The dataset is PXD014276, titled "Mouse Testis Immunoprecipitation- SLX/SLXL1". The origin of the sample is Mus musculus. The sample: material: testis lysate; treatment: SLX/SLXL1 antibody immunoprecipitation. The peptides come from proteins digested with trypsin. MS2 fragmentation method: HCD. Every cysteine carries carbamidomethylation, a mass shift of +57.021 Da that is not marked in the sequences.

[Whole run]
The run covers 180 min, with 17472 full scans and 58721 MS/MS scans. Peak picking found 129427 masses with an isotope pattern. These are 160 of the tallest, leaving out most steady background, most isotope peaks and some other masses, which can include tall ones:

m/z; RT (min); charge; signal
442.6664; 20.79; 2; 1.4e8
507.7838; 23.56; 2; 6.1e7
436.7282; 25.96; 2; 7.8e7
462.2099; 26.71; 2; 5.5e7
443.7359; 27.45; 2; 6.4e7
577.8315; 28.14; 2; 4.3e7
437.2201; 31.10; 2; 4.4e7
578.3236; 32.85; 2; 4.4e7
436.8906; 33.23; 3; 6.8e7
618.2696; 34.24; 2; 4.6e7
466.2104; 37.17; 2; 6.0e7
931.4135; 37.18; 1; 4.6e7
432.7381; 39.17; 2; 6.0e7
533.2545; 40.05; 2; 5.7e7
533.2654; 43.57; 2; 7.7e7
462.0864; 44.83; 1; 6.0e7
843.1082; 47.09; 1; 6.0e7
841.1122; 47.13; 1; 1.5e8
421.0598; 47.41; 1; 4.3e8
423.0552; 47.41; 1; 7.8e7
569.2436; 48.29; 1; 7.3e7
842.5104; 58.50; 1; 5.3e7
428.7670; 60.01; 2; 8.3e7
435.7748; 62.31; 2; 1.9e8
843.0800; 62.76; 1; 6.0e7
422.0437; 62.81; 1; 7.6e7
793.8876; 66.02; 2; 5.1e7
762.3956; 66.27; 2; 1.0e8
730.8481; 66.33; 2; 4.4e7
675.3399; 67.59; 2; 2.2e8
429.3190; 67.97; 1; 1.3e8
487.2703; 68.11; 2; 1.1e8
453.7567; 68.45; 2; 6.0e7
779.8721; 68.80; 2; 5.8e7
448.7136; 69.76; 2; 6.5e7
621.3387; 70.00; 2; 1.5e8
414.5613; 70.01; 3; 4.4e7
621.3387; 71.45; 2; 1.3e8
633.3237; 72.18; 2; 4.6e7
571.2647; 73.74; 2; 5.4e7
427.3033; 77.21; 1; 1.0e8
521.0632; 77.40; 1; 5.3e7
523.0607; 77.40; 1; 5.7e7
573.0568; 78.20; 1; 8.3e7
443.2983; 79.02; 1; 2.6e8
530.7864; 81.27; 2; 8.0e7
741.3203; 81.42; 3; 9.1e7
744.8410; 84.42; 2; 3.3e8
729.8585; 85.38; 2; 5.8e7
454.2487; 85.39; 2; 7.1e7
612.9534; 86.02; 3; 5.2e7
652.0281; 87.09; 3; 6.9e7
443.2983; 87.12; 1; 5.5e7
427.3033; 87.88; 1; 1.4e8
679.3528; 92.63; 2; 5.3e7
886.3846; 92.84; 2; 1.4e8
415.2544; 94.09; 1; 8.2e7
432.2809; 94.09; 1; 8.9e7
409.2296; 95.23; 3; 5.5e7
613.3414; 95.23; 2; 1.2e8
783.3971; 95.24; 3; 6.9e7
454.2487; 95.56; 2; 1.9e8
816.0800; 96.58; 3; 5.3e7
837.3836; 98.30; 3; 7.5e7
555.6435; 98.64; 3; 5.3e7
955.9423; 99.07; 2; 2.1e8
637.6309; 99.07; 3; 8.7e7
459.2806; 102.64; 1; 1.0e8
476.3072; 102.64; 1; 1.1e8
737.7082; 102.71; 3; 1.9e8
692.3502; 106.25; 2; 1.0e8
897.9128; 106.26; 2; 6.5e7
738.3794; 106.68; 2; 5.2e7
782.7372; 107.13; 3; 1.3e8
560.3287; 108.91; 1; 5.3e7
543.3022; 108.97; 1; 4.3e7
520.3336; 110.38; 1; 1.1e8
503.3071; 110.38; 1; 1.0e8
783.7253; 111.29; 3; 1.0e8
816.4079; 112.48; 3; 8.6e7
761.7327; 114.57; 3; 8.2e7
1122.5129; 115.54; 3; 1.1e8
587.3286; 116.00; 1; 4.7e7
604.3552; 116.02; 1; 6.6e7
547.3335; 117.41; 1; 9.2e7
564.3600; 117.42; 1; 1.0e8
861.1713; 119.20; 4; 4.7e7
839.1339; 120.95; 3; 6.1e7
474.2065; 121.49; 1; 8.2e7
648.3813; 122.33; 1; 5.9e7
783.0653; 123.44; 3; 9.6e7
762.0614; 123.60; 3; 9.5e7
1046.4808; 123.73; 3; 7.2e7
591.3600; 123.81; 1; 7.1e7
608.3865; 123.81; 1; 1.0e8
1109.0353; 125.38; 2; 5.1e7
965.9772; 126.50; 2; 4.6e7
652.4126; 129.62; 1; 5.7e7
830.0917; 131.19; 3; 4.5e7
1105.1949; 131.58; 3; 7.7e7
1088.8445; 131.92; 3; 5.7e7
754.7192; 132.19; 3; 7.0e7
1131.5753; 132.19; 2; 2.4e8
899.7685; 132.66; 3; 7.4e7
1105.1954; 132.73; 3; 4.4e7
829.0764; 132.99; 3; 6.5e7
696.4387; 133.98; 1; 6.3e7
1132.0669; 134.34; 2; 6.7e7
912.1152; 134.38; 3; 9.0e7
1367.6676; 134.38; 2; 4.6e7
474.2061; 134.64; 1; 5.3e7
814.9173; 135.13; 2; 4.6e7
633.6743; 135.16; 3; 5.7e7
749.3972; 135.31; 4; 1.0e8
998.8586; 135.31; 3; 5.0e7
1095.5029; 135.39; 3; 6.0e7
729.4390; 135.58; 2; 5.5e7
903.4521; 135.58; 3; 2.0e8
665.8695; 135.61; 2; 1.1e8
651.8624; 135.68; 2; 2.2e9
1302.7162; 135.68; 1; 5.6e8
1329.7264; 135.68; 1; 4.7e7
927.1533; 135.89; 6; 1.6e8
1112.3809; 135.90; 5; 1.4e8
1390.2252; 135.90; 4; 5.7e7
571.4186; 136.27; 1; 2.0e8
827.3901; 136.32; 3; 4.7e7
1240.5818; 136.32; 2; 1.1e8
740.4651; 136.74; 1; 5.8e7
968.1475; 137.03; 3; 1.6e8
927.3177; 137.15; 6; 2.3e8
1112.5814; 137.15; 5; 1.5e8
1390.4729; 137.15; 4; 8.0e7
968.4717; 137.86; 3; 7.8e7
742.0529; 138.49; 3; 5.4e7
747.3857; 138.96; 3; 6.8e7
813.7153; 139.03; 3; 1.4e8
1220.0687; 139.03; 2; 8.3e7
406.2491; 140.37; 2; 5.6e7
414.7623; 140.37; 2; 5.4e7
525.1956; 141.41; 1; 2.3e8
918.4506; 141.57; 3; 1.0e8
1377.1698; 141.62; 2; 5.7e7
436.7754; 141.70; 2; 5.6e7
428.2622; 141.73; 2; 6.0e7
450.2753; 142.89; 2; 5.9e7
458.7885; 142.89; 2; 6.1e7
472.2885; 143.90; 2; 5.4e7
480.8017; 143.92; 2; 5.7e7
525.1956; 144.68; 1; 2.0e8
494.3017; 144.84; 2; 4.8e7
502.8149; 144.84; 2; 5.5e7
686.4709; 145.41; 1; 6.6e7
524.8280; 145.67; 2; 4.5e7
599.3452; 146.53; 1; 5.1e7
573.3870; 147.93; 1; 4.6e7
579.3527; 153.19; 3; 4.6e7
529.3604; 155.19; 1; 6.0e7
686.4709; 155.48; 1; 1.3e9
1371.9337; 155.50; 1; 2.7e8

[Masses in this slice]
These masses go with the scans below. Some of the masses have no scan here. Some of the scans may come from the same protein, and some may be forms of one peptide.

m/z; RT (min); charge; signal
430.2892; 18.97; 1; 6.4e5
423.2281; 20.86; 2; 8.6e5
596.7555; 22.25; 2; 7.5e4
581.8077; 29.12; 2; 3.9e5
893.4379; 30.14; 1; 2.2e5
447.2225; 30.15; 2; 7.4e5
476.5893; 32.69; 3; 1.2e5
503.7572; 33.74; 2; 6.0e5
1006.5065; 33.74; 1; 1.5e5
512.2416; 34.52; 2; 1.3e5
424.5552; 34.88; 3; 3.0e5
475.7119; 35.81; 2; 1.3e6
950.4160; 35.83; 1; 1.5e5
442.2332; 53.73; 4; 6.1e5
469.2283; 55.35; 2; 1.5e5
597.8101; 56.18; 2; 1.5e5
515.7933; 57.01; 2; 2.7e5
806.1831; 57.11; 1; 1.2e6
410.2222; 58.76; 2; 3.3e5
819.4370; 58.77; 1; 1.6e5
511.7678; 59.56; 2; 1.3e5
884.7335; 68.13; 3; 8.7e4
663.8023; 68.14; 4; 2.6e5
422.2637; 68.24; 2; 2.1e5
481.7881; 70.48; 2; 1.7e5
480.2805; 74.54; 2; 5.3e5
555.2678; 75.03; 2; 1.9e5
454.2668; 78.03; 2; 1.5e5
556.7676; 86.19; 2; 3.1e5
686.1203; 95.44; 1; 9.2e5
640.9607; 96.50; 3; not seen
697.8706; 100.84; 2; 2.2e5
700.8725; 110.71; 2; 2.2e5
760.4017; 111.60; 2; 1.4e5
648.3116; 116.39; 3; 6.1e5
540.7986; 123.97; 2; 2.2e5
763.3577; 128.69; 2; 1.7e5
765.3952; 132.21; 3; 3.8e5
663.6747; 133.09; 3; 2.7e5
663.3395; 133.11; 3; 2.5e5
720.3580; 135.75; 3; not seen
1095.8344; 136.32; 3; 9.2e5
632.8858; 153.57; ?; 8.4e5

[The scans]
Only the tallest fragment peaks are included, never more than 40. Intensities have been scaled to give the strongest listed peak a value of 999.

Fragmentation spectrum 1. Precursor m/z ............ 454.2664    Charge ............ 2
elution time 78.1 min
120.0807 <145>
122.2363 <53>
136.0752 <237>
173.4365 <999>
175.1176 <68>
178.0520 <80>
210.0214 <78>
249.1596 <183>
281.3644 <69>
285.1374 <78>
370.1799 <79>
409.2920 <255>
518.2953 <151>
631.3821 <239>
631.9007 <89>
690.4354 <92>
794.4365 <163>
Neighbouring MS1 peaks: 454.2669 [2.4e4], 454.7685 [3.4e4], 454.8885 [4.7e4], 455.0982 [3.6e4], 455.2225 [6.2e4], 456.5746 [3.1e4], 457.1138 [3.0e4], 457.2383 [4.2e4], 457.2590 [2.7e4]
Candidates:
* IYLTIER (99%)
From: Dynein axonemal heavy chain 17 (Dnah17, Q69Z23)
Peak assignments: 136.0752 -> immonium Y | 175.1176 -> y1+ | 249.1596 -> a2+ | 518.2953 -> y4+ | 631.3821 -> y5+ | 794.4365 -> y6+

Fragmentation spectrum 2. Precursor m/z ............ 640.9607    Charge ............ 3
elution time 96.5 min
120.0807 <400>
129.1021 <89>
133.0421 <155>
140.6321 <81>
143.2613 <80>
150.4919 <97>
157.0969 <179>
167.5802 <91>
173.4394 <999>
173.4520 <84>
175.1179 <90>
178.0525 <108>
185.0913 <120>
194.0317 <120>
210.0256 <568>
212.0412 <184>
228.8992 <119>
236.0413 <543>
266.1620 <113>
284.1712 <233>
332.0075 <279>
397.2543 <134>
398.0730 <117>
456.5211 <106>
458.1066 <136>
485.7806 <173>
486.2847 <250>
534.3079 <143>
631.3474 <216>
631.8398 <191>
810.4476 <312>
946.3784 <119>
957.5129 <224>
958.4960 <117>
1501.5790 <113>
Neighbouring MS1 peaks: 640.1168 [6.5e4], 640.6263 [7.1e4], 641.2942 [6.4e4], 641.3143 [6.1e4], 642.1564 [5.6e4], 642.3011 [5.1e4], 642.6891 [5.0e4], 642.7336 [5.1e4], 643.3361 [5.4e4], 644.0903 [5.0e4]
Candidates:
* SPLECSECFGDQLLHK isolated at M+1 (90%)
From: Protein chibby homolog 2 (Cby2, Q32MG2)
Peak assignments: 120.0807 -> immonium F | 129.1021 -> y1-H2O+ | 133.0421 -> immonium C(cam) | 157.0969 -> a2+ | 185.0913 -> b2+ | 266.1620 -> y2-H2O+ | 284.1712 -> y2+ | 397.2543 -> y3+ | 810.4476 -> y7+ | 957.5129 -> y8+

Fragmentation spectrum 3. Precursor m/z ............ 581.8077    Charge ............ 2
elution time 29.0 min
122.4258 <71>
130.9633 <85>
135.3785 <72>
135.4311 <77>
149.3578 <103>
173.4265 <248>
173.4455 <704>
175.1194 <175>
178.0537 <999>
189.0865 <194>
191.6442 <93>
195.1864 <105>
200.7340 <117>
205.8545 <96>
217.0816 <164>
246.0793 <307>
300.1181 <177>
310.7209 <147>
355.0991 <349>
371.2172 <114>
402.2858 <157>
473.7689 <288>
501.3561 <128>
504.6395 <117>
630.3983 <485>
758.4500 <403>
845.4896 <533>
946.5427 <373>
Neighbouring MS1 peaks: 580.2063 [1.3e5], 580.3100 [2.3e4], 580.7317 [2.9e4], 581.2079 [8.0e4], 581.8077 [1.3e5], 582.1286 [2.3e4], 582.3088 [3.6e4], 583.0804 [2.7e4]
Candidates:
* DTTSQEVVKR (99%)
From: Protein chibby homolog 2 (Cby2, Q32MG2)
Peak assignments: 175.1194 -> y1+ | 189.0865 -> a2+ | 217.0816 -> b2+ | 300.1181 -> b3-H2O+ | 371.2172 -> y6-NH3++ | 402.2858 -> y3+ | 473.7689 -> y8++ | 501.3561 -> y4+ | 630.3983 -> y5+ | 758.4500 -> y6+ | 845.4896 -> y7+ | 946.5427 -> y8+

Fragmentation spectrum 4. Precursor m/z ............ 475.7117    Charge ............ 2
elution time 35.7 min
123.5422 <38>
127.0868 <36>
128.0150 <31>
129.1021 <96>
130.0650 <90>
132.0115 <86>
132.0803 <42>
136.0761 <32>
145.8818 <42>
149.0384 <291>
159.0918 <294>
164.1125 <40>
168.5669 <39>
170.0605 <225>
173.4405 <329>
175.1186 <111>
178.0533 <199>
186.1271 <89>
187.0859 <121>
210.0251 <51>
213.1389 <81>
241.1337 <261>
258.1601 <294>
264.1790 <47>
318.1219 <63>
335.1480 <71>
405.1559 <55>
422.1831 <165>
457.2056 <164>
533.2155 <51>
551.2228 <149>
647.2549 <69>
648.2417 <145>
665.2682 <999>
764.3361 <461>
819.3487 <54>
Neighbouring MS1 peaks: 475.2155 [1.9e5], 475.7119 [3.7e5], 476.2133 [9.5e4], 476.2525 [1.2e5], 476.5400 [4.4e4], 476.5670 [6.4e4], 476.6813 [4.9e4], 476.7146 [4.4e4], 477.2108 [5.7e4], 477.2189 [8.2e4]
Candidates:
* WVNESCR (99%)
From: Protein chibby homolog 2 (Cby2, Q32MG2)
Peak assignments: 159.0918 -> immonium W | 175.1186 -> y1+ | 258.1601 -> a2+ | 318.1219 -> y2-NH3+ | 335.1480 -> y2+ | 405.1559 -> y3-NH3+ | 422.1831 -> y3+ | 533.2155 -> y4-H2O+ | 551.2228 -> y4+ | 647.2549 -> y5-H2O+ | 648.2417 -> y5-NH3+ | 665.2682 -> y5+ | 764.3361 -> y6+

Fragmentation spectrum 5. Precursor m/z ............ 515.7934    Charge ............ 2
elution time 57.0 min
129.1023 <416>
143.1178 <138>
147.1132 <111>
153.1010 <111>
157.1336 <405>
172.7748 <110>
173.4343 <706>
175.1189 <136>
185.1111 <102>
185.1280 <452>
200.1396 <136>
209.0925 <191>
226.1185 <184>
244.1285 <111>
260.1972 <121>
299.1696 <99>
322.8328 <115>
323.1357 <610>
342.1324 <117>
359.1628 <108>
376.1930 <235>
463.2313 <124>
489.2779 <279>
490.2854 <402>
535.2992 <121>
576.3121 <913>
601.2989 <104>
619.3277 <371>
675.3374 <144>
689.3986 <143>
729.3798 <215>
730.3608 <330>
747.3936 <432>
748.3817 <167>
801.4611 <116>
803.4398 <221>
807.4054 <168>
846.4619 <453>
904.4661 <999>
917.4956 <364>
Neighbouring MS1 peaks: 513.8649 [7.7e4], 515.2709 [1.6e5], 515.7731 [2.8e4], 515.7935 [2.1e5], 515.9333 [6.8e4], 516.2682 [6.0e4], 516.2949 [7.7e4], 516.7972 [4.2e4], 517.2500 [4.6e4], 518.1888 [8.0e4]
Candidates:
* LAVQETELK (99%)
From: Dynein axonemal heavy chain 17 (Dnah17, Q69Z23)
Peak assignments: 129.1023 -> y1-H2O+ | 147.1132 -> y1+ | 157.1336 -> a2+ | 185.1280 -> b2+ | 260.1972 -> y2+ | 299.1696 -> int(AVQ) | 490.2854 -> y4+ | 619.3277 -> y5+ | 729.3798 -> y6-H2O+ | 730.3608 -> y6-NH3+ | 747.3936 -> y6+ | 846.4619 -> y7+ | 917.4956 -> y8+
Probable second peptide in the scan: EPNLSLSNR [z=2] - 175.1189 -> y1+ | 376.1930 -> y3+ | 489.2779 -> y4+ | 576.3121 -> y5+ | 689.3986 -> y6+ | 803.4398 -> y7+

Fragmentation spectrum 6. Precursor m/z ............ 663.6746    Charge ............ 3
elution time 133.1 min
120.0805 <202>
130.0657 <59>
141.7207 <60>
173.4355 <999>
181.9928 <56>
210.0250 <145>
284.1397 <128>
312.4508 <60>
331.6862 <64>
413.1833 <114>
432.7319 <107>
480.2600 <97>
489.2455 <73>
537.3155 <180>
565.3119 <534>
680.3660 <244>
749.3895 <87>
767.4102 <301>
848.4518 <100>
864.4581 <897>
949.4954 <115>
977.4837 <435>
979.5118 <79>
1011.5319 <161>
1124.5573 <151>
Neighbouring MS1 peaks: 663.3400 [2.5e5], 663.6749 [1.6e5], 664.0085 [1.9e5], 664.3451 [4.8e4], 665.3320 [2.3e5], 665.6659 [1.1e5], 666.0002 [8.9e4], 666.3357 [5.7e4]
Candidates:
* DRPPVPWEFPSSLAFSR isolated at M+1 (99%)
From: Dynein axonemal heavy chain 17 (Dnah17, Q69Z23)
Peak assignments: 120.0805 -> immonium F | 284.1397 -> int(PW) | 331.6862 -> b6++ | 413.1833 -> int(PWE) | 432.7319 -> y8++ | 480.2600 -> y4+ | 489.2455 -> b8++ | 537.3155 -> a5+ | 565.3119 -> b5+ | 680.3660 -> y6+ | 749.3895 -> y7-H2O+ | 767.4102 -> y7+ | 848.4518 -> b7+ | 864.4581 -> y8+ | 949.4954 -> a8+ | 977.4837 -> b8+ | 1011.5319 -> y9+ | 1124.5573 -> b9+

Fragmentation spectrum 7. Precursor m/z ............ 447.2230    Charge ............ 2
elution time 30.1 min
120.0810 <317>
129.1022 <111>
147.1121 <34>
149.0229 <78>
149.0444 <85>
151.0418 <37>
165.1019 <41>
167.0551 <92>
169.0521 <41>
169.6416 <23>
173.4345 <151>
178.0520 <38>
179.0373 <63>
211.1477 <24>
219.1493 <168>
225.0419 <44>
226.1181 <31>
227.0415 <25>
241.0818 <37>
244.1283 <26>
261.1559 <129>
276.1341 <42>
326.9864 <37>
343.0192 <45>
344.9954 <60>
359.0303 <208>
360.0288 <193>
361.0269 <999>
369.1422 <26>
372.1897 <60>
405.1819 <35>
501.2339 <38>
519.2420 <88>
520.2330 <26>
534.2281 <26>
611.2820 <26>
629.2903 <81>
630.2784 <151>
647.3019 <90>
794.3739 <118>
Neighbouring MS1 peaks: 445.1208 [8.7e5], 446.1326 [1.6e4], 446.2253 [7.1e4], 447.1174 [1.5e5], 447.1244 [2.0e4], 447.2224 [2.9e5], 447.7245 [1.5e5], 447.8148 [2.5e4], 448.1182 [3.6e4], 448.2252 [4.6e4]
Candidates:
* VFQEENK (99%)
From: Protein chibby homolog 2 (Cby2, Q32MG2)
Peak assignments: 120.0810 -> immonium F | 129.1022 -> y1-H2O+ | 147.1121 -> y1+ | 219.1493 -> a2+ | 244.1283 -> y2-NH3+ | 261.1559 -> y2+ | 372.1897 -> y3-H2O+ | 501.2339 -> y4-H2O+ | 519.2420 -> y4+ | 629.2903 -> y5-H2O+ | 630.2784 -> y5-NH3+ | 647.3019 -> y5+ | 794.3739 -> y6+

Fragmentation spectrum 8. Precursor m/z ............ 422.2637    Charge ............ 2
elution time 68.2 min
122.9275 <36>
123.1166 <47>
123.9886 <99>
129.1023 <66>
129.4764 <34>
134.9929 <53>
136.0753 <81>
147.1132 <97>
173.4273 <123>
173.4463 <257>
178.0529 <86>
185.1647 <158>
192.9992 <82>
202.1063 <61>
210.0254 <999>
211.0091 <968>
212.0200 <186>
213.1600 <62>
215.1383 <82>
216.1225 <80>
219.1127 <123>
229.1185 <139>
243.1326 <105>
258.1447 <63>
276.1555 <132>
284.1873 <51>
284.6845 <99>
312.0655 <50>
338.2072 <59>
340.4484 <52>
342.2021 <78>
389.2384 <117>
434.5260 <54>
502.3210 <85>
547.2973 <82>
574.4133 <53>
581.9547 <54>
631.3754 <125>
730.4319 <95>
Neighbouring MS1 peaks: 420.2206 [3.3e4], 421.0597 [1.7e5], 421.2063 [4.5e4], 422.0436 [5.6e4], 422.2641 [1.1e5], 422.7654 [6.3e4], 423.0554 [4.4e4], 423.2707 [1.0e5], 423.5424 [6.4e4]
Candidates:
* IVEILEK (95%)
From: Dynein axonemal heavy chain 17 (Dnah17, Q69Z23) (or a close relative)
Peak assignments: 129.1023 -> y1-H2O+ | 147.1132 -> y1+ | 185.1647 -> a2+ | 213.1600 -> b2+ | 258.1447 -> y2-H2O+ | 276.1555 -> y2+ | 342.2021 -> b3+ | 389.2384 -> y3+ | 502.3210 -> y4+ | 631.3754 -> y5+ | 730.4319 -> y6+

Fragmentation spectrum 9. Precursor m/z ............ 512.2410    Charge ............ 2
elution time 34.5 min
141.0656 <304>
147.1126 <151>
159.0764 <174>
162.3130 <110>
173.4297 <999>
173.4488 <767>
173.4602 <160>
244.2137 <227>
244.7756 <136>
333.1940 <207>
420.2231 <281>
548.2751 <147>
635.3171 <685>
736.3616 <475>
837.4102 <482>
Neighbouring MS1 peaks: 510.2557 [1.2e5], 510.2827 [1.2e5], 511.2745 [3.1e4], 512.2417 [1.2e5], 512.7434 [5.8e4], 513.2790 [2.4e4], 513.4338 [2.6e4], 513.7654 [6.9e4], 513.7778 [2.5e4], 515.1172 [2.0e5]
Candidates:
* ADTTSQSWK (99%)
From: Dynein axonemal heavy chain 17 (Dnah17, Q69Z23)
Peak assignments: 147.1126 -> y1+ | 159.0764 -> a2+ | 333.1940 -> y2+ | 420.2231 -> y3+ | 635.3171 -> y5+ | 736.3616 -> y6+ | 837.4102 -> y7+

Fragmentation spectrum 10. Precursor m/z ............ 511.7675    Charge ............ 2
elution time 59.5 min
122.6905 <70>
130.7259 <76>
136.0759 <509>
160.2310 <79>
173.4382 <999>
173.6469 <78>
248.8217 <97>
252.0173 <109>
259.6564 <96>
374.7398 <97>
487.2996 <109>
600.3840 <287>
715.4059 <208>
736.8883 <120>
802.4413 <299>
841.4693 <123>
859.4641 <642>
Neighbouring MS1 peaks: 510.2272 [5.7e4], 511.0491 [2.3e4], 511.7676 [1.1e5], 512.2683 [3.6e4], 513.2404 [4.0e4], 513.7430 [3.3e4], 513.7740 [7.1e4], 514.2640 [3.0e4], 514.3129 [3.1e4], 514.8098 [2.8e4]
Candidates:
* YGSDLQAIR (99%)
From: Dynein axonemal heavy chain 17 (Dnah17, Q69Z23)
Peak assignments: 136.0759 -> immonium Y | 487.2996 -> y4+ | 600.3840 -> y5+ | 715.4059 -> y6+ | 802.4413 -> y7+ | 859.4641 -> y8+

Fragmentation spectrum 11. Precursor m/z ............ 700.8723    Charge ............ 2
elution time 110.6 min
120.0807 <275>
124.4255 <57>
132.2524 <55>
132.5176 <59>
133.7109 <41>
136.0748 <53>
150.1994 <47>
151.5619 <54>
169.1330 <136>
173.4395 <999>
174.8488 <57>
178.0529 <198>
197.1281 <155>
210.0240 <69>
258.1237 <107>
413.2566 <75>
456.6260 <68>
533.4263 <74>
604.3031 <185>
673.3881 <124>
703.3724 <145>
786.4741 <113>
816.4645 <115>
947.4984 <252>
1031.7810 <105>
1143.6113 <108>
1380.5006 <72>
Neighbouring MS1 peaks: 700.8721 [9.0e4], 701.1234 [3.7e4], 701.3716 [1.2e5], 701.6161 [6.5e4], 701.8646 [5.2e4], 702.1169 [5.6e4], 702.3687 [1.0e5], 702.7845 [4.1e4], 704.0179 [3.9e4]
Candidates:
* AWPVMLVGNAGTGK (90%)
From: Dynein axonemal heavy chain 17 (Dnah17, Q69Z23)
Peak assignments: 258.1237 -> b2+ | 604.3031 -> y7+ | 703.3724 -> y8+ | 816.4645 -> y9+ | 947.4984 -> y10+ | 1143.6113 -> y12+

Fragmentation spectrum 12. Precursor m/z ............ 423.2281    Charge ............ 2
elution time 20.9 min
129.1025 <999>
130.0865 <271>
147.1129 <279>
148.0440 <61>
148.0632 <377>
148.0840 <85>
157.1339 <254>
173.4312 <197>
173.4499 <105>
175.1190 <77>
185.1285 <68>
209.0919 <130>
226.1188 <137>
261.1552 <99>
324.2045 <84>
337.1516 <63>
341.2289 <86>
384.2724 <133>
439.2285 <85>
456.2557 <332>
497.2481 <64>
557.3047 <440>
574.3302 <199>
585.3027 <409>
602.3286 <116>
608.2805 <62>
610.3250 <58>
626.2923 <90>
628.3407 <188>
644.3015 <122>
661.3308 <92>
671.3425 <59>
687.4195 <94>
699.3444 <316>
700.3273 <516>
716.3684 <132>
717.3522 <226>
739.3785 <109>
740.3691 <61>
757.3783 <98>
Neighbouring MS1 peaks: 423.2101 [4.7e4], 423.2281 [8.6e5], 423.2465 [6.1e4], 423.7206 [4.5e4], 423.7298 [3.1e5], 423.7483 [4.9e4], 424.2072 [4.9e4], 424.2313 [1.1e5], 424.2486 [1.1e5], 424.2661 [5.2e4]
Candidates:
* ALRDENK (98%)
From: Protein chibby homolog 2 (Cby2, Q32MG2)
Peak assignments: 129.1025 -> y1-H2O+ | 130.0865 -> y1-NH3+ | 147.1129 -> y1+ | 157.1339 -> a2+ | 185.1285 -> b2+ | 261.1552 -> y2+ | 324.2045 -> b3-NH3+ | 341.2289 -> b3+ | 439.2285 -> b4-NH3+ | 456.2557 -> b4+ | 557.3047 -> a5+ | 585.3027 -> b5+ | 644.3015 -> y5-NH3+ | 661.3308 -> y5+ | 699.3444 -> b6+ | 757.3783 -> y6-NH3+

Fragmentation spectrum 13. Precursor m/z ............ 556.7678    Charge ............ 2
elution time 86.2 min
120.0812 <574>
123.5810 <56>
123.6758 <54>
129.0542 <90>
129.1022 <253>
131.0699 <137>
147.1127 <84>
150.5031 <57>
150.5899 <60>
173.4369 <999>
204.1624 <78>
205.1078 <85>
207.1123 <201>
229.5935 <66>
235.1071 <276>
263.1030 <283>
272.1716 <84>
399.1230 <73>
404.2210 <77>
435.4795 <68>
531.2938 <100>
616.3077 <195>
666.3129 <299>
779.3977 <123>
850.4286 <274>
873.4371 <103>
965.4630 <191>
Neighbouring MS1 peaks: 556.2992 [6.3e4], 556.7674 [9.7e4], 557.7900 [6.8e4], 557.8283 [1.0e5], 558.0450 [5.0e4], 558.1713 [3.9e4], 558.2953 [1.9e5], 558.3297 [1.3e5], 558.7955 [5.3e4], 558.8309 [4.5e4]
Candidates:
* FDAIDQEFK (99%)
From: Dynein axonemal heavy chain 17 (Dnah17, Q69Z23)
Peak assignments: 120.0812 -> immonium F | 129.1022 -> y1-H2O+ | 147.1127 -> y1+ | 235.1071 -> a2+ | 263.1030 -> b2+ | 666.3129 -> y5+ | 779.3977 -> y6+ | 850.4286 -> y7+ | 965.4630 -> y8+

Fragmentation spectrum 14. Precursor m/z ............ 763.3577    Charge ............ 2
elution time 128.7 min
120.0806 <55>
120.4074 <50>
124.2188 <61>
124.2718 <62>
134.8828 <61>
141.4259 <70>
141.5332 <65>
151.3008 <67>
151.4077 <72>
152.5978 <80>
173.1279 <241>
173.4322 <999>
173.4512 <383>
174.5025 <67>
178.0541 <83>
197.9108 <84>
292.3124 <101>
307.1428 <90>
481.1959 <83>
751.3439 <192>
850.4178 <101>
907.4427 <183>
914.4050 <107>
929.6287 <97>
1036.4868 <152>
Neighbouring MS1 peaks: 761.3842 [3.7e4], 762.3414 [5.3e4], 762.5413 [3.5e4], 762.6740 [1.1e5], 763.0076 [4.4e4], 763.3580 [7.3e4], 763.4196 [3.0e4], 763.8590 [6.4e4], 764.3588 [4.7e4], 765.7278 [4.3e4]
Candidates:
* SISAMEGVMEALCK (90%)
From: a variant or close relative of Dynein axonemal heavy chain 17 (Dnah17, Q69Z23)
Peak assignments: 173.1279 -> a2+ | 307.1428 -> y2+ | 751.3439 -> y6+ | 850.4178 -> y7+ | 907.4427 -> y8+ | 1036.4868 -> y9+

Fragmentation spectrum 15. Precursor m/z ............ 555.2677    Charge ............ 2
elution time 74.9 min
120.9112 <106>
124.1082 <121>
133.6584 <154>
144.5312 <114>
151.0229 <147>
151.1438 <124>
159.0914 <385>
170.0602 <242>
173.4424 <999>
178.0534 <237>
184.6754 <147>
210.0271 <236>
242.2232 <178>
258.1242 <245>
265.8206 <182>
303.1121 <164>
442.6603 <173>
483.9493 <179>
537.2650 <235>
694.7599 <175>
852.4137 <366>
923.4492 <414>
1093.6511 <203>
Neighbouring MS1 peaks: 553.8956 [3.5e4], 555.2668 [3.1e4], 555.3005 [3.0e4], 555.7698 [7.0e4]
Candidates:
* WAESVENFK (90%)
From: Dynein axonemal heavy chain 17 (Dnah17, Q69Z23)
Peak assignments: 159.0914 -> immonium W | 258.1242 -> b2+ | 537.2650 -> y4+ | 852.4137 -> y7+ | 923.4492 -> y8+

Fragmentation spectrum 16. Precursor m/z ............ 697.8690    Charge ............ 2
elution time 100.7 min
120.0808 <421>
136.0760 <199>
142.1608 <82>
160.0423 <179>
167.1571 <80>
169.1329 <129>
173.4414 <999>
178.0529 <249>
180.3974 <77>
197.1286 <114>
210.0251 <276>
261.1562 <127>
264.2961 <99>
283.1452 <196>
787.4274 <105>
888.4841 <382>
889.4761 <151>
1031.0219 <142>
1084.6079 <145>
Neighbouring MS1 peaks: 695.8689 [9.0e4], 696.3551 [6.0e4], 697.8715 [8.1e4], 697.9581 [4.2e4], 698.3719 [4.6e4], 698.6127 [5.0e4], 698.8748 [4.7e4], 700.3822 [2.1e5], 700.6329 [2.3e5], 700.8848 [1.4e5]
Candidates:
* YFPVTDVAQLNK (90%)
From: Dynein axonemal heavy chain 17 (Dnah17, Q69Z23)
Peak assignments: 120.0808 -> immonium F | 136.0760 -> immonium Y | 261.1562 -> y2+ | 283.1452 -> a2+ | 787.4274 -> y7+ | 888.4841 -> y8+ | 1084.6079 -> y10+

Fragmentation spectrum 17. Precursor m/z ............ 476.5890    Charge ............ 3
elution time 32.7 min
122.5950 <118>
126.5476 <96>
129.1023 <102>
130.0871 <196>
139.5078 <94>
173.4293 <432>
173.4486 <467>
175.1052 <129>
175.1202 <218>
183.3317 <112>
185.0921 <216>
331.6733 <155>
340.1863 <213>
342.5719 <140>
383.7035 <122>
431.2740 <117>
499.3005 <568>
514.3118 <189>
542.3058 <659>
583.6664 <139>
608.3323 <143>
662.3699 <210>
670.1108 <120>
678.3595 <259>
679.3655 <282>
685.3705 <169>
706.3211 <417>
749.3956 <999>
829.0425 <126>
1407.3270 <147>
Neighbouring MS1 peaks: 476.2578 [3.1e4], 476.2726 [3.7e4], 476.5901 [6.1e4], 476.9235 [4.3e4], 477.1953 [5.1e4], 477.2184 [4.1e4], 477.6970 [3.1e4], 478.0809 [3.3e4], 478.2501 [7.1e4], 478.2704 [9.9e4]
Candidates:
* RVASQHSYPLNR (90%)
From: Protein chibby homolog 2 (Cby2, Q32MG2)
Peak assignments: 175.1202 -> y1+ | 331.6733 -> b6-NH3++ | 340.1863 -> b6++ | 383.7035 -> b7++ | 499.3005 -> y4+ | 514.3118 -> a5+ | 542.3058 -> b5+ | 662.3699 -> y5+ | 679.3655 -> b6+ | 749.3956 -> y6+

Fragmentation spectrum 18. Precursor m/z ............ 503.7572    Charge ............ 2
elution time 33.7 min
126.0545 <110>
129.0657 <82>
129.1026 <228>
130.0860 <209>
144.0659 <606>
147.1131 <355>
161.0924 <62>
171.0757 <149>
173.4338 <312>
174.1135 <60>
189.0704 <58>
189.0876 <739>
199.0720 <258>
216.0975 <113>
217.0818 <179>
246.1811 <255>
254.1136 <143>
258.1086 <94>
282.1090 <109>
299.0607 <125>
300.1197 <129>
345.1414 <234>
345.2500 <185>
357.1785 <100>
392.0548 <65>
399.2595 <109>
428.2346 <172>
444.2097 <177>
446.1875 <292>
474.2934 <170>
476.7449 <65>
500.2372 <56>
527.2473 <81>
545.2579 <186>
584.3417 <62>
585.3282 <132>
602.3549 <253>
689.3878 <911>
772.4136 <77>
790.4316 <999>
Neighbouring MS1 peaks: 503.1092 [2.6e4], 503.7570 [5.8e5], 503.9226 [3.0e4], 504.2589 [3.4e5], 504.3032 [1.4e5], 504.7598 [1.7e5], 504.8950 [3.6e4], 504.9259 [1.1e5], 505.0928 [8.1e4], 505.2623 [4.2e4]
Compared with scan 3, this peptide measures about 156.10 Da lighter. Shared peaks include scan 3's b2+. Moved by the same mass: that scan's y3+ to 246.1811 (y2+ here), y4+ to 345.2500 (y3+ here), y5+ to 474.2934 (y4+ here), y6+ to 602.3549 (y5+ here), y7+ to 689.3878 (y6+ here).
Candidates:
* DTTSQEVVK (99%)
From: Protein chibby homolog 2 (Cby2, Q32MG2)
Peak assignments: 129.1026 -> y1-H2O+ | 130.0860 -> y1-NH3+ | 147.1131 -> y1+ | 189.0876 -> a2+ | 199.0720 -> b2-H2O+ | 216.0975 -> int(SQ) | 217.0818 -> b2+ | 246.1811 -> y2+ | 258.1086 -> int(QE) | 300.1197 -> b3-H2O+ | 345.1414 -> int(SQE) | 345.2500 -> y3+ | 357.1785 -> int(QEV) | 444.2097 -> int(SQEV) | 446.1875 -> int(TSQE) | 474.2934 -> y4+ | 584.3417 -> y5-H2O+ | 585.3282 -> y5-NH3+ | 602.3549 -> y5+ | 689.3878 -> y6+ | 772.4136 -> y7-H2O+ | 790.4316 -> y7+

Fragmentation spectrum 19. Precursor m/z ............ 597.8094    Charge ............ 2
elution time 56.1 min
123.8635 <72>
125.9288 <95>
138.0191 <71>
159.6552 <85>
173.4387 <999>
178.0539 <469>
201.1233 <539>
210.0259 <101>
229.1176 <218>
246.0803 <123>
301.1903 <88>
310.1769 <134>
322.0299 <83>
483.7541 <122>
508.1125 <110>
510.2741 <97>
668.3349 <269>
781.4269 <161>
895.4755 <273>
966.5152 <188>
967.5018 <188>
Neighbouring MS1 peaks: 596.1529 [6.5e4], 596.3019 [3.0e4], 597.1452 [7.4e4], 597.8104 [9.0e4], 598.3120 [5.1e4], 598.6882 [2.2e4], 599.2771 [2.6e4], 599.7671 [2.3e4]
Candidates:
* DLANLTHEGPK (99%)
From: Dynein axonemal heavy chain 17 (Dnah17, Q69Z23)
Peak assignments: 201.1233 -> a2+ | 229.1176 -> b2+ | 301.1903 -> y3+ | 483.7541 -> y9++ | 668.3349 -> y6+ | 781.4269 -> y7+ | 895.4755 -> y8+ | 966.5152 -> y9+

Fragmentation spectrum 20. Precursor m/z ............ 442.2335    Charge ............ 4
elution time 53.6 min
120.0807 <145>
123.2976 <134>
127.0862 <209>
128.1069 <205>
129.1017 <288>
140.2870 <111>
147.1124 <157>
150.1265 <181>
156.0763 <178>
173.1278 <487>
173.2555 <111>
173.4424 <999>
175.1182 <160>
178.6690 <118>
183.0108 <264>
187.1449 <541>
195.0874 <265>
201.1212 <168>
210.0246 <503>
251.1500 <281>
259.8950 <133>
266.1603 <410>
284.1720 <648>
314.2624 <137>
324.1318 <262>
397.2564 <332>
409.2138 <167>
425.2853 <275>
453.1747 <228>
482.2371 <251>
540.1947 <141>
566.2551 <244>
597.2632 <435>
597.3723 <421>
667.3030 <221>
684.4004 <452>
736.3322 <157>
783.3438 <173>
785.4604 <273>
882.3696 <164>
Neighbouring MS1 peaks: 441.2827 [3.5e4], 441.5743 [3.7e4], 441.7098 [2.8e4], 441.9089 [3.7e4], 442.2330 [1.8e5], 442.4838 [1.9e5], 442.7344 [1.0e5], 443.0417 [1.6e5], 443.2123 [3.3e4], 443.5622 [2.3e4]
Candidates:
* VTLGHEESQTSSLLHK (90%)
From: Protein chibby homolog 2 (Cby2, Q32MG2)
Peak assignments: 129.1017 -> y1-H2O+ | 147.1124 -> y1+ | 173.1278 -> a2+ | 201.1212 -> b2+ | 266.1603 -> y2-H2O+ | 284.1720 -> y2+ | 324.1318 -> int(GHE) | 397.2564 -> y3+ | 453.1747 -> int(GHEE) | 482.2371 -> b9-H2O++ | 597.3723 -> y5+ | 684.4004 -> y6+ | 785.4604 -> y7+

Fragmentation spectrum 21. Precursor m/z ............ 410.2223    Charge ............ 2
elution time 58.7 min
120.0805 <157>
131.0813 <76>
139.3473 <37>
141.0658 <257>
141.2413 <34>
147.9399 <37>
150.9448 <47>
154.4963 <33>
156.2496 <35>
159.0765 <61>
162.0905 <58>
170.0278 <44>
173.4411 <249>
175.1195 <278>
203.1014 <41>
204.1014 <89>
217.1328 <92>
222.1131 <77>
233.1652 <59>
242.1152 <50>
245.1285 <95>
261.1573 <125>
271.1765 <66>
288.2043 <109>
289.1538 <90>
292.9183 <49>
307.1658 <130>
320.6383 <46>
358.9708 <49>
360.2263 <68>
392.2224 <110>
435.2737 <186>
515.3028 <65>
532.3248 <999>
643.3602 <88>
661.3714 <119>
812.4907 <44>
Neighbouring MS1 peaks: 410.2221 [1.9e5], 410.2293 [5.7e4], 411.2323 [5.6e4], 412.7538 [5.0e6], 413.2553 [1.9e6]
Candidates:
* GTEPFLR (99%)
From: Protein chibby homolog 2 (Cby2, Q32MG2)
Peak assignments: 120.0805 -> immonium F | 131.0813 -> a2+ | 141.0658 -> b2-H2O+ | 159.0765 -> b2+ | 175.1195 -> y1+ | 217.1328 -> int(PF-CO) | 245.1285 -> int(PF) | 271.1765 -> y2-NH3+ | 288.2043 -> y2+ | 435.2737 -> y3+ | 515.3028 -> y4-NH3+ | 532.3248 -> y4+ | 643.3602 -> y5-H2O+ | 661.3714 -> y5+

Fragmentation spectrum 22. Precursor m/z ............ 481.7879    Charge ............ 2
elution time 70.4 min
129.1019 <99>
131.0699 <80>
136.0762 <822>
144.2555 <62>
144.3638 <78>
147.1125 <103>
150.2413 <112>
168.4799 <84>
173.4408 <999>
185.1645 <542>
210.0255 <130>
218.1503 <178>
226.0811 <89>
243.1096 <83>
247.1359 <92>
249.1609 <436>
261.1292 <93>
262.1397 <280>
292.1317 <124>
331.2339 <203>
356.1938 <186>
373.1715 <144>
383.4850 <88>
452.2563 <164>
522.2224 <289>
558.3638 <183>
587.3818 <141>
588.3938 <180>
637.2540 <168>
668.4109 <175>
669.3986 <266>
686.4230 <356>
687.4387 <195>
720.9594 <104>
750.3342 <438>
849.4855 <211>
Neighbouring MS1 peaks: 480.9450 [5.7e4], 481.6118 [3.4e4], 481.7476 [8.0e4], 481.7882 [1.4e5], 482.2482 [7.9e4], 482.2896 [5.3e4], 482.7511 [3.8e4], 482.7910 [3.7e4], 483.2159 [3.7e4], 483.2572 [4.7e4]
Candidates:
* LYQNLLAK (99%)
From: Dynein axonemal heavy chain 17 (Dnah17, Q69Z23)
Peak assignments: 129.1019 -> y1-H2O+ | 136.0762 -> immonium Y | 147.1125 -> y1+ | 218.1503 -> y2+ | 249.1609 -> a2+ | 331.2339 -> y3+ | 356.1938 -> int(QNL) | 558.3638 -> y5+ | 669.3986 -> y6-NH3+ | 686.4230 -> y6+ | 849.4855 -> y7+

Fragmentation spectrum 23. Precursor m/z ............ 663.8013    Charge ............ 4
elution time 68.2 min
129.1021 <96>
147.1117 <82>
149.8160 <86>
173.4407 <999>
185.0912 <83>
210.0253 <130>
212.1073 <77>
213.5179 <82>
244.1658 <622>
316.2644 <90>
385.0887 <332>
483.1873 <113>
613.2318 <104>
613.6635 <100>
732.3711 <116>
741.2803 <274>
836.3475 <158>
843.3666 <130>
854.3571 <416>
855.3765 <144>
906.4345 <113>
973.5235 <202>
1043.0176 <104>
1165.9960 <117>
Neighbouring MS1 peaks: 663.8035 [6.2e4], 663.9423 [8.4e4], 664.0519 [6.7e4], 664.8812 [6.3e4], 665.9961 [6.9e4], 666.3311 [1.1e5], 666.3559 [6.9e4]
Candidates:
* EESHNSGLLPDQSTNHSSPFEDPK (90%)
From: Protein chibby homolog 2 (Cby2, Q32MG2)
Peak assignments: 129.1021 -> y1-H2O+ | 147.1117 -> y1+ | 244.1658 -> y2+ | 483.1873 -> b4+ | 741.2803 -> b7+ | 836.3475 -> b8-H2O+ | 843.3666 -> y15++ | 854.3571 -> b8+ | 906.4345 -> y8+

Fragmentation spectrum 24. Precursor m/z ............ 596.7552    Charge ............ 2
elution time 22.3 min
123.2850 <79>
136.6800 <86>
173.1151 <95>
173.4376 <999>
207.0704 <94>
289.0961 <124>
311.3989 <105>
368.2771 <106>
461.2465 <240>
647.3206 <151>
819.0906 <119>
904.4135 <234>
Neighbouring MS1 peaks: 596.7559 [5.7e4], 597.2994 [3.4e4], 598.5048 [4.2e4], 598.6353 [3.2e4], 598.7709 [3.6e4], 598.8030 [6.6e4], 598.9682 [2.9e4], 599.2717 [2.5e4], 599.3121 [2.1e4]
Candidates:
* CQQEADATNR (90%)
From: Dynein axonemal heavy chain 17 (Dnah17, Q69Z23)
Peak assignments: 289.0961 -> b2+ | 461.2465 -> y4+ | 647.3206 -> y6+ | 904.4135 -> y8+

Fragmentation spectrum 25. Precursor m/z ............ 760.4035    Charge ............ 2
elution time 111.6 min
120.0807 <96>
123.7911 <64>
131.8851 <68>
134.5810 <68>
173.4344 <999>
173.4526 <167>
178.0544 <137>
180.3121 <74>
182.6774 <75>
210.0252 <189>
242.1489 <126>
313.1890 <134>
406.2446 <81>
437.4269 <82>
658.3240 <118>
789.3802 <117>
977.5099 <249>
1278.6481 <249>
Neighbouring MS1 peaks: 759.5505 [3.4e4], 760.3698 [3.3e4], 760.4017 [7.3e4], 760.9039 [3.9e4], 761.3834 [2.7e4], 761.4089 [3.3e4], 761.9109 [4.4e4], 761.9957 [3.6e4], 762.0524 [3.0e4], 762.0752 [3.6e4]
Candidates:
* IQAMVVENAELFR (90%)
From: Dynein axonemal heavy chain 17 (Dnah17, Q69Z23)
Peak assignments: 120.0807 -> immonium F | 242.1489 -> b2+ | 313.1890 -> b3+ | 977.5099 -> y8+ | 1278.6481 -> y11+

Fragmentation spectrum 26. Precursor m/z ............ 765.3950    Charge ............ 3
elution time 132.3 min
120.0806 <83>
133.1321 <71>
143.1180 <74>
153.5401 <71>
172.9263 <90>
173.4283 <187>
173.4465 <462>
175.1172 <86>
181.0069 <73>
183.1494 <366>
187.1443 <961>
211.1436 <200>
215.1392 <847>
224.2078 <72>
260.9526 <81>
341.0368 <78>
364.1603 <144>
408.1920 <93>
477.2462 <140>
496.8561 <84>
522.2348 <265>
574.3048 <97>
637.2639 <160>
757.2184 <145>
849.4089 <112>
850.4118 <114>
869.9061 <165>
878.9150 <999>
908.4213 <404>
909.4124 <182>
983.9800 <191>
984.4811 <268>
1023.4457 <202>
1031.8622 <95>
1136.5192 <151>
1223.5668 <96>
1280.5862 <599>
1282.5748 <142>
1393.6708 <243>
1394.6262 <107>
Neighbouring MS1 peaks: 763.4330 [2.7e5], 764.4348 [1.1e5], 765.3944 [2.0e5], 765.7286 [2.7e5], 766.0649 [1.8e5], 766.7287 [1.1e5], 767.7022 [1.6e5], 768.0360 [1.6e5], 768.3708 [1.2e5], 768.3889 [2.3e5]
Candidates:
* TLLPIPEHLGSLDGTLDSMER (99%)
From: Dynein axonemal heavy chain 17 (Dnah17, Q69Z23)
Peak assignments: 175.1172 -> y1+ | 183.1494 -> int(LP-CO) | 187.1443 -> a2+ | 211.1436 -> int(LP) | 215.1392 -> b2+ | 364.1603 -> int(PEH) | 477.2462 -> int(IPEH) | 522.2348 -> y4+ | 574.3048 -> int(PIPEH) | 637.2639 -> y5+ | 869.9061 -> y16-H2O++ | 878.9150 -> y16++ | 908.4213 -> y8+ | 983.9800 -> y18++ | 984.4811 -> y18++ isotope | 1023.4457 -> y9+ | 1136.5192 -> y10+ | 1223.5668 -> y11+ | 1280.5862 -> y12+ | 1393.6708 -> y13+

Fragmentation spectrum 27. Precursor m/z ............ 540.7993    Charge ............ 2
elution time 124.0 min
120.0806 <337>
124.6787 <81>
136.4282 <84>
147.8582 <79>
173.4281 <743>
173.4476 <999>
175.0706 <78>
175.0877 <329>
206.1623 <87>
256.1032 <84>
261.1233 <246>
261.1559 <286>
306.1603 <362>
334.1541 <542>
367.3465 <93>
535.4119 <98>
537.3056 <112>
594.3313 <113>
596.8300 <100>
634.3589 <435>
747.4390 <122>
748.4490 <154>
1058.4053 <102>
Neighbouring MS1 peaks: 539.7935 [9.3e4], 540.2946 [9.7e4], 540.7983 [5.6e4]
Candidates:
* FWIPYINK (99%)
From: Dynein axonemal heavy chain 17 (Dnah17, Q69Z23)
Peak assignments: 120.0806 -> immonium F | 261.1559 -> y2+ | 306.1603 -> a2+ | 334.1541 -> b2+ | 537.3056 -> y4+ | 634.3589 -> y5+ | 747.4390 -> y6+

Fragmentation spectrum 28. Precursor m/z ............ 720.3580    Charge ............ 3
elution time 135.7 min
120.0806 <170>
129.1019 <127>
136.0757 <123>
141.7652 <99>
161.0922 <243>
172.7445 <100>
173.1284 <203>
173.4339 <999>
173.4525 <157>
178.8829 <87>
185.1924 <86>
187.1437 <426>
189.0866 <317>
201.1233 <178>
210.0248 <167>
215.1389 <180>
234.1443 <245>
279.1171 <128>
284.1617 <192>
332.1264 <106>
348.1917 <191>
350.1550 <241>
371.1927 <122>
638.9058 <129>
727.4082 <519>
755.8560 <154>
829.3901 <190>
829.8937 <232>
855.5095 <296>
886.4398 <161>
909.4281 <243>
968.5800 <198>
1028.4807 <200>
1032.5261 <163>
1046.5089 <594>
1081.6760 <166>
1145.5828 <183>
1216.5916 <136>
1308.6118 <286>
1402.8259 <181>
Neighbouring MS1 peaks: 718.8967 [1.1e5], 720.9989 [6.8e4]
Candidates:
* TSISLFMAYVHTTVNEMSK (90%)
From: Dynein axonemal heavy chain 17 (Dnah17, Q69Z23)
Peak assignments: 120.0806 -> immonium F | 129.1019 -> y1-H2O+ | 136.0757 -> immonium Y | 161.0922 -> a2+ | 189.0866 -> b2+ | 234.1443 -> y2+ | 284.1617 -> b3-H2O+ | 348.1917 -> int(SLF) | 350.1550 -> int(FMA) | 371.1927 -> b4-H2O+ | 755.8560 -> y13++ | 829.3901 -> y14++ | 829.8937 -> y14++ isotope | 909.4281 -> y8+ | 1028.4807 -> y9-H2O+ | 1046.5089 -> y9+ | 1145.5828 -> y10+ | 1308.6118 -> y11+

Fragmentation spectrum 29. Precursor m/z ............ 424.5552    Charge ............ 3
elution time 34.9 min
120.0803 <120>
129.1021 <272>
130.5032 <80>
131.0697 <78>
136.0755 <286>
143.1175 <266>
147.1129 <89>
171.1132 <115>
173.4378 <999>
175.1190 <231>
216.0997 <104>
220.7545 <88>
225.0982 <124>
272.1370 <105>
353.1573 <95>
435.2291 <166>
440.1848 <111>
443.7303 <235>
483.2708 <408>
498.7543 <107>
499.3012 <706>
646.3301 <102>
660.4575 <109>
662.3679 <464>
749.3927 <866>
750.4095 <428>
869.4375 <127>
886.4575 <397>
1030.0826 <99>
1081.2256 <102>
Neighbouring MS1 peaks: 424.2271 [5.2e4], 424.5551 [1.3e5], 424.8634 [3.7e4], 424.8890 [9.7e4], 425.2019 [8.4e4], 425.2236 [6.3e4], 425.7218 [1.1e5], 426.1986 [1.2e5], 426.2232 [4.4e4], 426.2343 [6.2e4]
Relative to scan 17, the neutral mass is about 156.10 Da lighter. Shared peaks include that scan's y1+, y4+, y5+ and y6+.
Candidates:
* VASQHSYPLNR (99%)
From: Protein chibby homolog 2 (Cby2, Q32MG2)
Peak assignments: 136.0755 -> immonium Y | 143.1175 -> a2+ | 171.1132 -> b2+ | 175.1190 -> y1+ | 216.0997 -> int(SQ) | 225.0982 -> int(HS) | 272.1370 -> y2-NH3+ | 353.1573 -> int(SQH) | 443.7303 -> y7++ | 498.7543 -> y8-H2O++ | 499.3012 -> y4+ | 662.3679 -> y5+ | 749.3927 -> y6+ | 869.4375 -> y7-NH3+ | 886.4575 -> y7+

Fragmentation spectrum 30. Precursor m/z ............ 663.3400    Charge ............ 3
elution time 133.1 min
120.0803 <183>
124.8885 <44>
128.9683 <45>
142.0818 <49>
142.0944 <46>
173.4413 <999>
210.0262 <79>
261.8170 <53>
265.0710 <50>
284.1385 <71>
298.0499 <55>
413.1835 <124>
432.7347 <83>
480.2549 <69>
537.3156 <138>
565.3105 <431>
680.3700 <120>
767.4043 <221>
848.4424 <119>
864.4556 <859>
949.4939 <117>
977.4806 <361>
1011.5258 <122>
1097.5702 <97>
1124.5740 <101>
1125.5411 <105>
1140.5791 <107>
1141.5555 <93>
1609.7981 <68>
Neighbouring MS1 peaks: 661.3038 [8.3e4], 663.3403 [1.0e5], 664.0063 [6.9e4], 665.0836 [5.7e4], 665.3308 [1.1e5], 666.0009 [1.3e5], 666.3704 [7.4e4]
Candidates:
* DRPPVPWEFPSSLAFSR (90%)
From: Dynein axonemal heavy chain 17 (Dnah17, Q69Z23)
Peak assignments: 120.0803 -> immonium F | 284.1385 -> int(PW) | 413.1835 -> int(PWE) | 432.7347 -> y8++ | 480.2549 -> y4+ | 537.3156 -> a5+ | 565.3105 -> b5+ | 680.3700 -> y6+ | 767.4043 -> y7+ | 848.4424 -> b7+ | 864.4556 -> y8+ | 949.4939 -> a8+ | 977.4806 -> b8+ | 1011.5258 -> y9+ | 1124.5740 -> b9+ | 1140.5791 -> y10+

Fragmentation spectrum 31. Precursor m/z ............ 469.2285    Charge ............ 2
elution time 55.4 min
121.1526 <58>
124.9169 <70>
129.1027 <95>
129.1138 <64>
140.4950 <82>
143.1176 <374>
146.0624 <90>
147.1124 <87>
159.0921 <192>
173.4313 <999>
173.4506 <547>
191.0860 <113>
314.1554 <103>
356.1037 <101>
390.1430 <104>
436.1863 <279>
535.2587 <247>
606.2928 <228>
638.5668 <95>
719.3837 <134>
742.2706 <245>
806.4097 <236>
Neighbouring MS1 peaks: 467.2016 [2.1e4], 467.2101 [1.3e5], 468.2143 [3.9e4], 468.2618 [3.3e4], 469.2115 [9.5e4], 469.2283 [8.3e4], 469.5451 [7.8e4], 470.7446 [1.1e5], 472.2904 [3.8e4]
Candidates:
* MSLAVCEK (99%)
From: Dynein axonemal heavy chain 17 (Dnah17, Q69Z23)
Peak assignments: 129.1027 -> y1-H2O+ | 147.1124 -> y1+ | 191.0860 -> a2+ | 314.1554 -> b3-H2O+ | 436.1863 -> y3+ | 535.2587 -> y4+ | 606.2928 -> y5+ | 719.3837 -> y6+ | 806.4097 -> y7+

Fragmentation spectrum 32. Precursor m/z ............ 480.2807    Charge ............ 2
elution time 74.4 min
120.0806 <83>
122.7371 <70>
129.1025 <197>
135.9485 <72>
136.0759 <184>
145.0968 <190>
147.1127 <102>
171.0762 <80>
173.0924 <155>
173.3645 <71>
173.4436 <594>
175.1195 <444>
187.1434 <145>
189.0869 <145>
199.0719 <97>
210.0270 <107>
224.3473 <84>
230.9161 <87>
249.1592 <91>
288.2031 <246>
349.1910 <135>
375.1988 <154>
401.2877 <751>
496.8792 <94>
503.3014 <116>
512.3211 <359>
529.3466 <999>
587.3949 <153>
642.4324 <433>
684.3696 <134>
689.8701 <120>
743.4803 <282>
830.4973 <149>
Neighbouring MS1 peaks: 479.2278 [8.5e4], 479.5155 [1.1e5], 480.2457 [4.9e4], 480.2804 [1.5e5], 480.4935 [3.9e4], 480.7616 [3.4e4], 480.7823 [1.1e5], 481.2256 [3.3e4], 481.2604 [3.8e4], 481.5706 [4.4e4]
Candidates:
* ESTLQLIR (99%)
From: Protein chibby homolog 2 (Cby2, Q32MG2)
Peak assignments: 175.1195 -> y1+ | 189.0869 -> a2+ | 199.0719 -> b2-H2O+ | 288.2031 -> y2+ | 401.2877 -> y3+ | 512.3211 -> y4-NH3+ | 529.3466 -> y4+ | 642.4324 -> y5+ | 743.4803 -> y6+

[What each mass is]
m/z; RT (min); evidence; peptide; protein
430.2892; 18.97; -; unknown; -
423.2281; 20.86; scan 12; ALRDENK; Cby2
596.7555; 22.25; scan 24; CQQEADATNR; Dnah17
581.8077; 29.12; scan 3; DTTSQEVVKR; Cby2
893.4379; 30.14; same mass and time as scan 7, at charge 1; VFQEENK; Cby2
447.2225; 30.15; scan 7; VFQEENK; Cby2
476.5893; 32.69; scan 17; RVASQHSYPLNR; Cby2
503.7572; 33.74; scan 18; DTTSQEVVK; Cby2
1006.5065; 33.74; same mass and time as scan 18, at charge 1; DTTSQEVVK; Cby2
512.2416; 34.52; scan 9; ADTTSQSWK; Dnah17
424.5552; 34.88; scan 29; VASQHSYPLNR; Cby2
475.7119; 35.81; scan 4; WVNESCR; Cby2
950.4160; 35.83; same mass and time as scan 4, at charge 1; WVNESCR; Cby2
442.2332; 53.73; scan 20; VTLGHEESQTSSLLHK; Cby2
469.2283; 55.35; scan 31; MSLAVCEK; Dnah17
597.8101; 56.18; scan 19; DLANLTHEGPK; Dnah17
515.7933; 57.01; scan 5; LAVQETELK; Dnah17
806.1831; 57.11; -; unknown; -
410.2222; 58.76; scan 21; GTEPFLR; Cby2
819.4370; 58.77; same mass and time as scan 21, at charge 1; GTEPFLR; Cby2
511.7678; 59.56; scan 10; YGSDLQAIR; Dnah17
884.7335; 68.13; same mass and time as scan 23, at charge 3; EESHNSGLLPDQSTNHSSPFEDPK; Cby2
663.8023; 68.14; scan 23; EESHNSGLLPDQSTNHSSPFEDPK; Cby2
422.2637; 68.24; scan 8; IVEILEK; Dnah17 (or a close relative)
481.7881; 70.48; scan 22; LYQNLLAK; Dnah17
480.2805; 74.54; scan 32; ESTLQLIR; Cby2
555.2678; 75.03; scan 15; WAESVENFK; Dnah17
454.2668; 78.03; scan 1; IYLTIER; Dnah17
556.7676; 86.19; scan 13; FDAIDQEFK; Dnah17
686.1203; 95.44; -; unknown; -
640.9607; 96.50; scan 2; SPLECSECFGDQLLHK isolated at M+1; Cby2
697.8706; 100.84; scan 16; YFPVTDVAQLNK; Dnah17
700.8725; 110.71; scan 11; AWPVMLVGNAGTGK; Dnah17
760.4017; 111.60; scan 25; IQAMVVENAELFR; Dnah17
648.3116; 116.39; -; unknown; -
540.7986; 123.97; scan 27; FWIPYINK; Dnah17
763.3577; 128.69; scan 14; SISAMEGVMEALCK; a variant or close relative of Dnah17
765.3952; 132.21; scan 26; TLLPIPEHLGSLDGTLDSMER; Dnah17
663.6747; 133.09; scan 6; DRPPVPWEFPSSLAFSR isolated at M+1; Dnah17
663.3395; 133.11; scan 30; DRPPVPWEFPSSLAFSR; Dnah17
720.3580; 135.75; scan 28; TSISLFMAYVHTTVNEMSK; Dnah17
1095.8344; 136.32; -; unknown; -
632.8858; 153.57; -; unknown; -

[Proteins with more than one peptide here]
- Scans 1, 5, 6, 8, 9, 10, 11, 13, 14, 15, 16, 19, 22, 24, 25, 26, 27, 28, 30 and 31: 19 peptides of Dynein axonemal heavy chain 17 (Dnah17, Q69Z23) or of its close relatives.
- Scans 2, 3, 4, 7, 12, 17, 18, 20, 21, 23, 29 and 32: 12 peptides of Protein chibby homolog 2 (Cby2, Q32MG2). These scans cover residues 2-17, 54-60, 82-93, 134-140, 180-186, 204-229, 241-248, 286-309 and 389-395 of its 446 residues.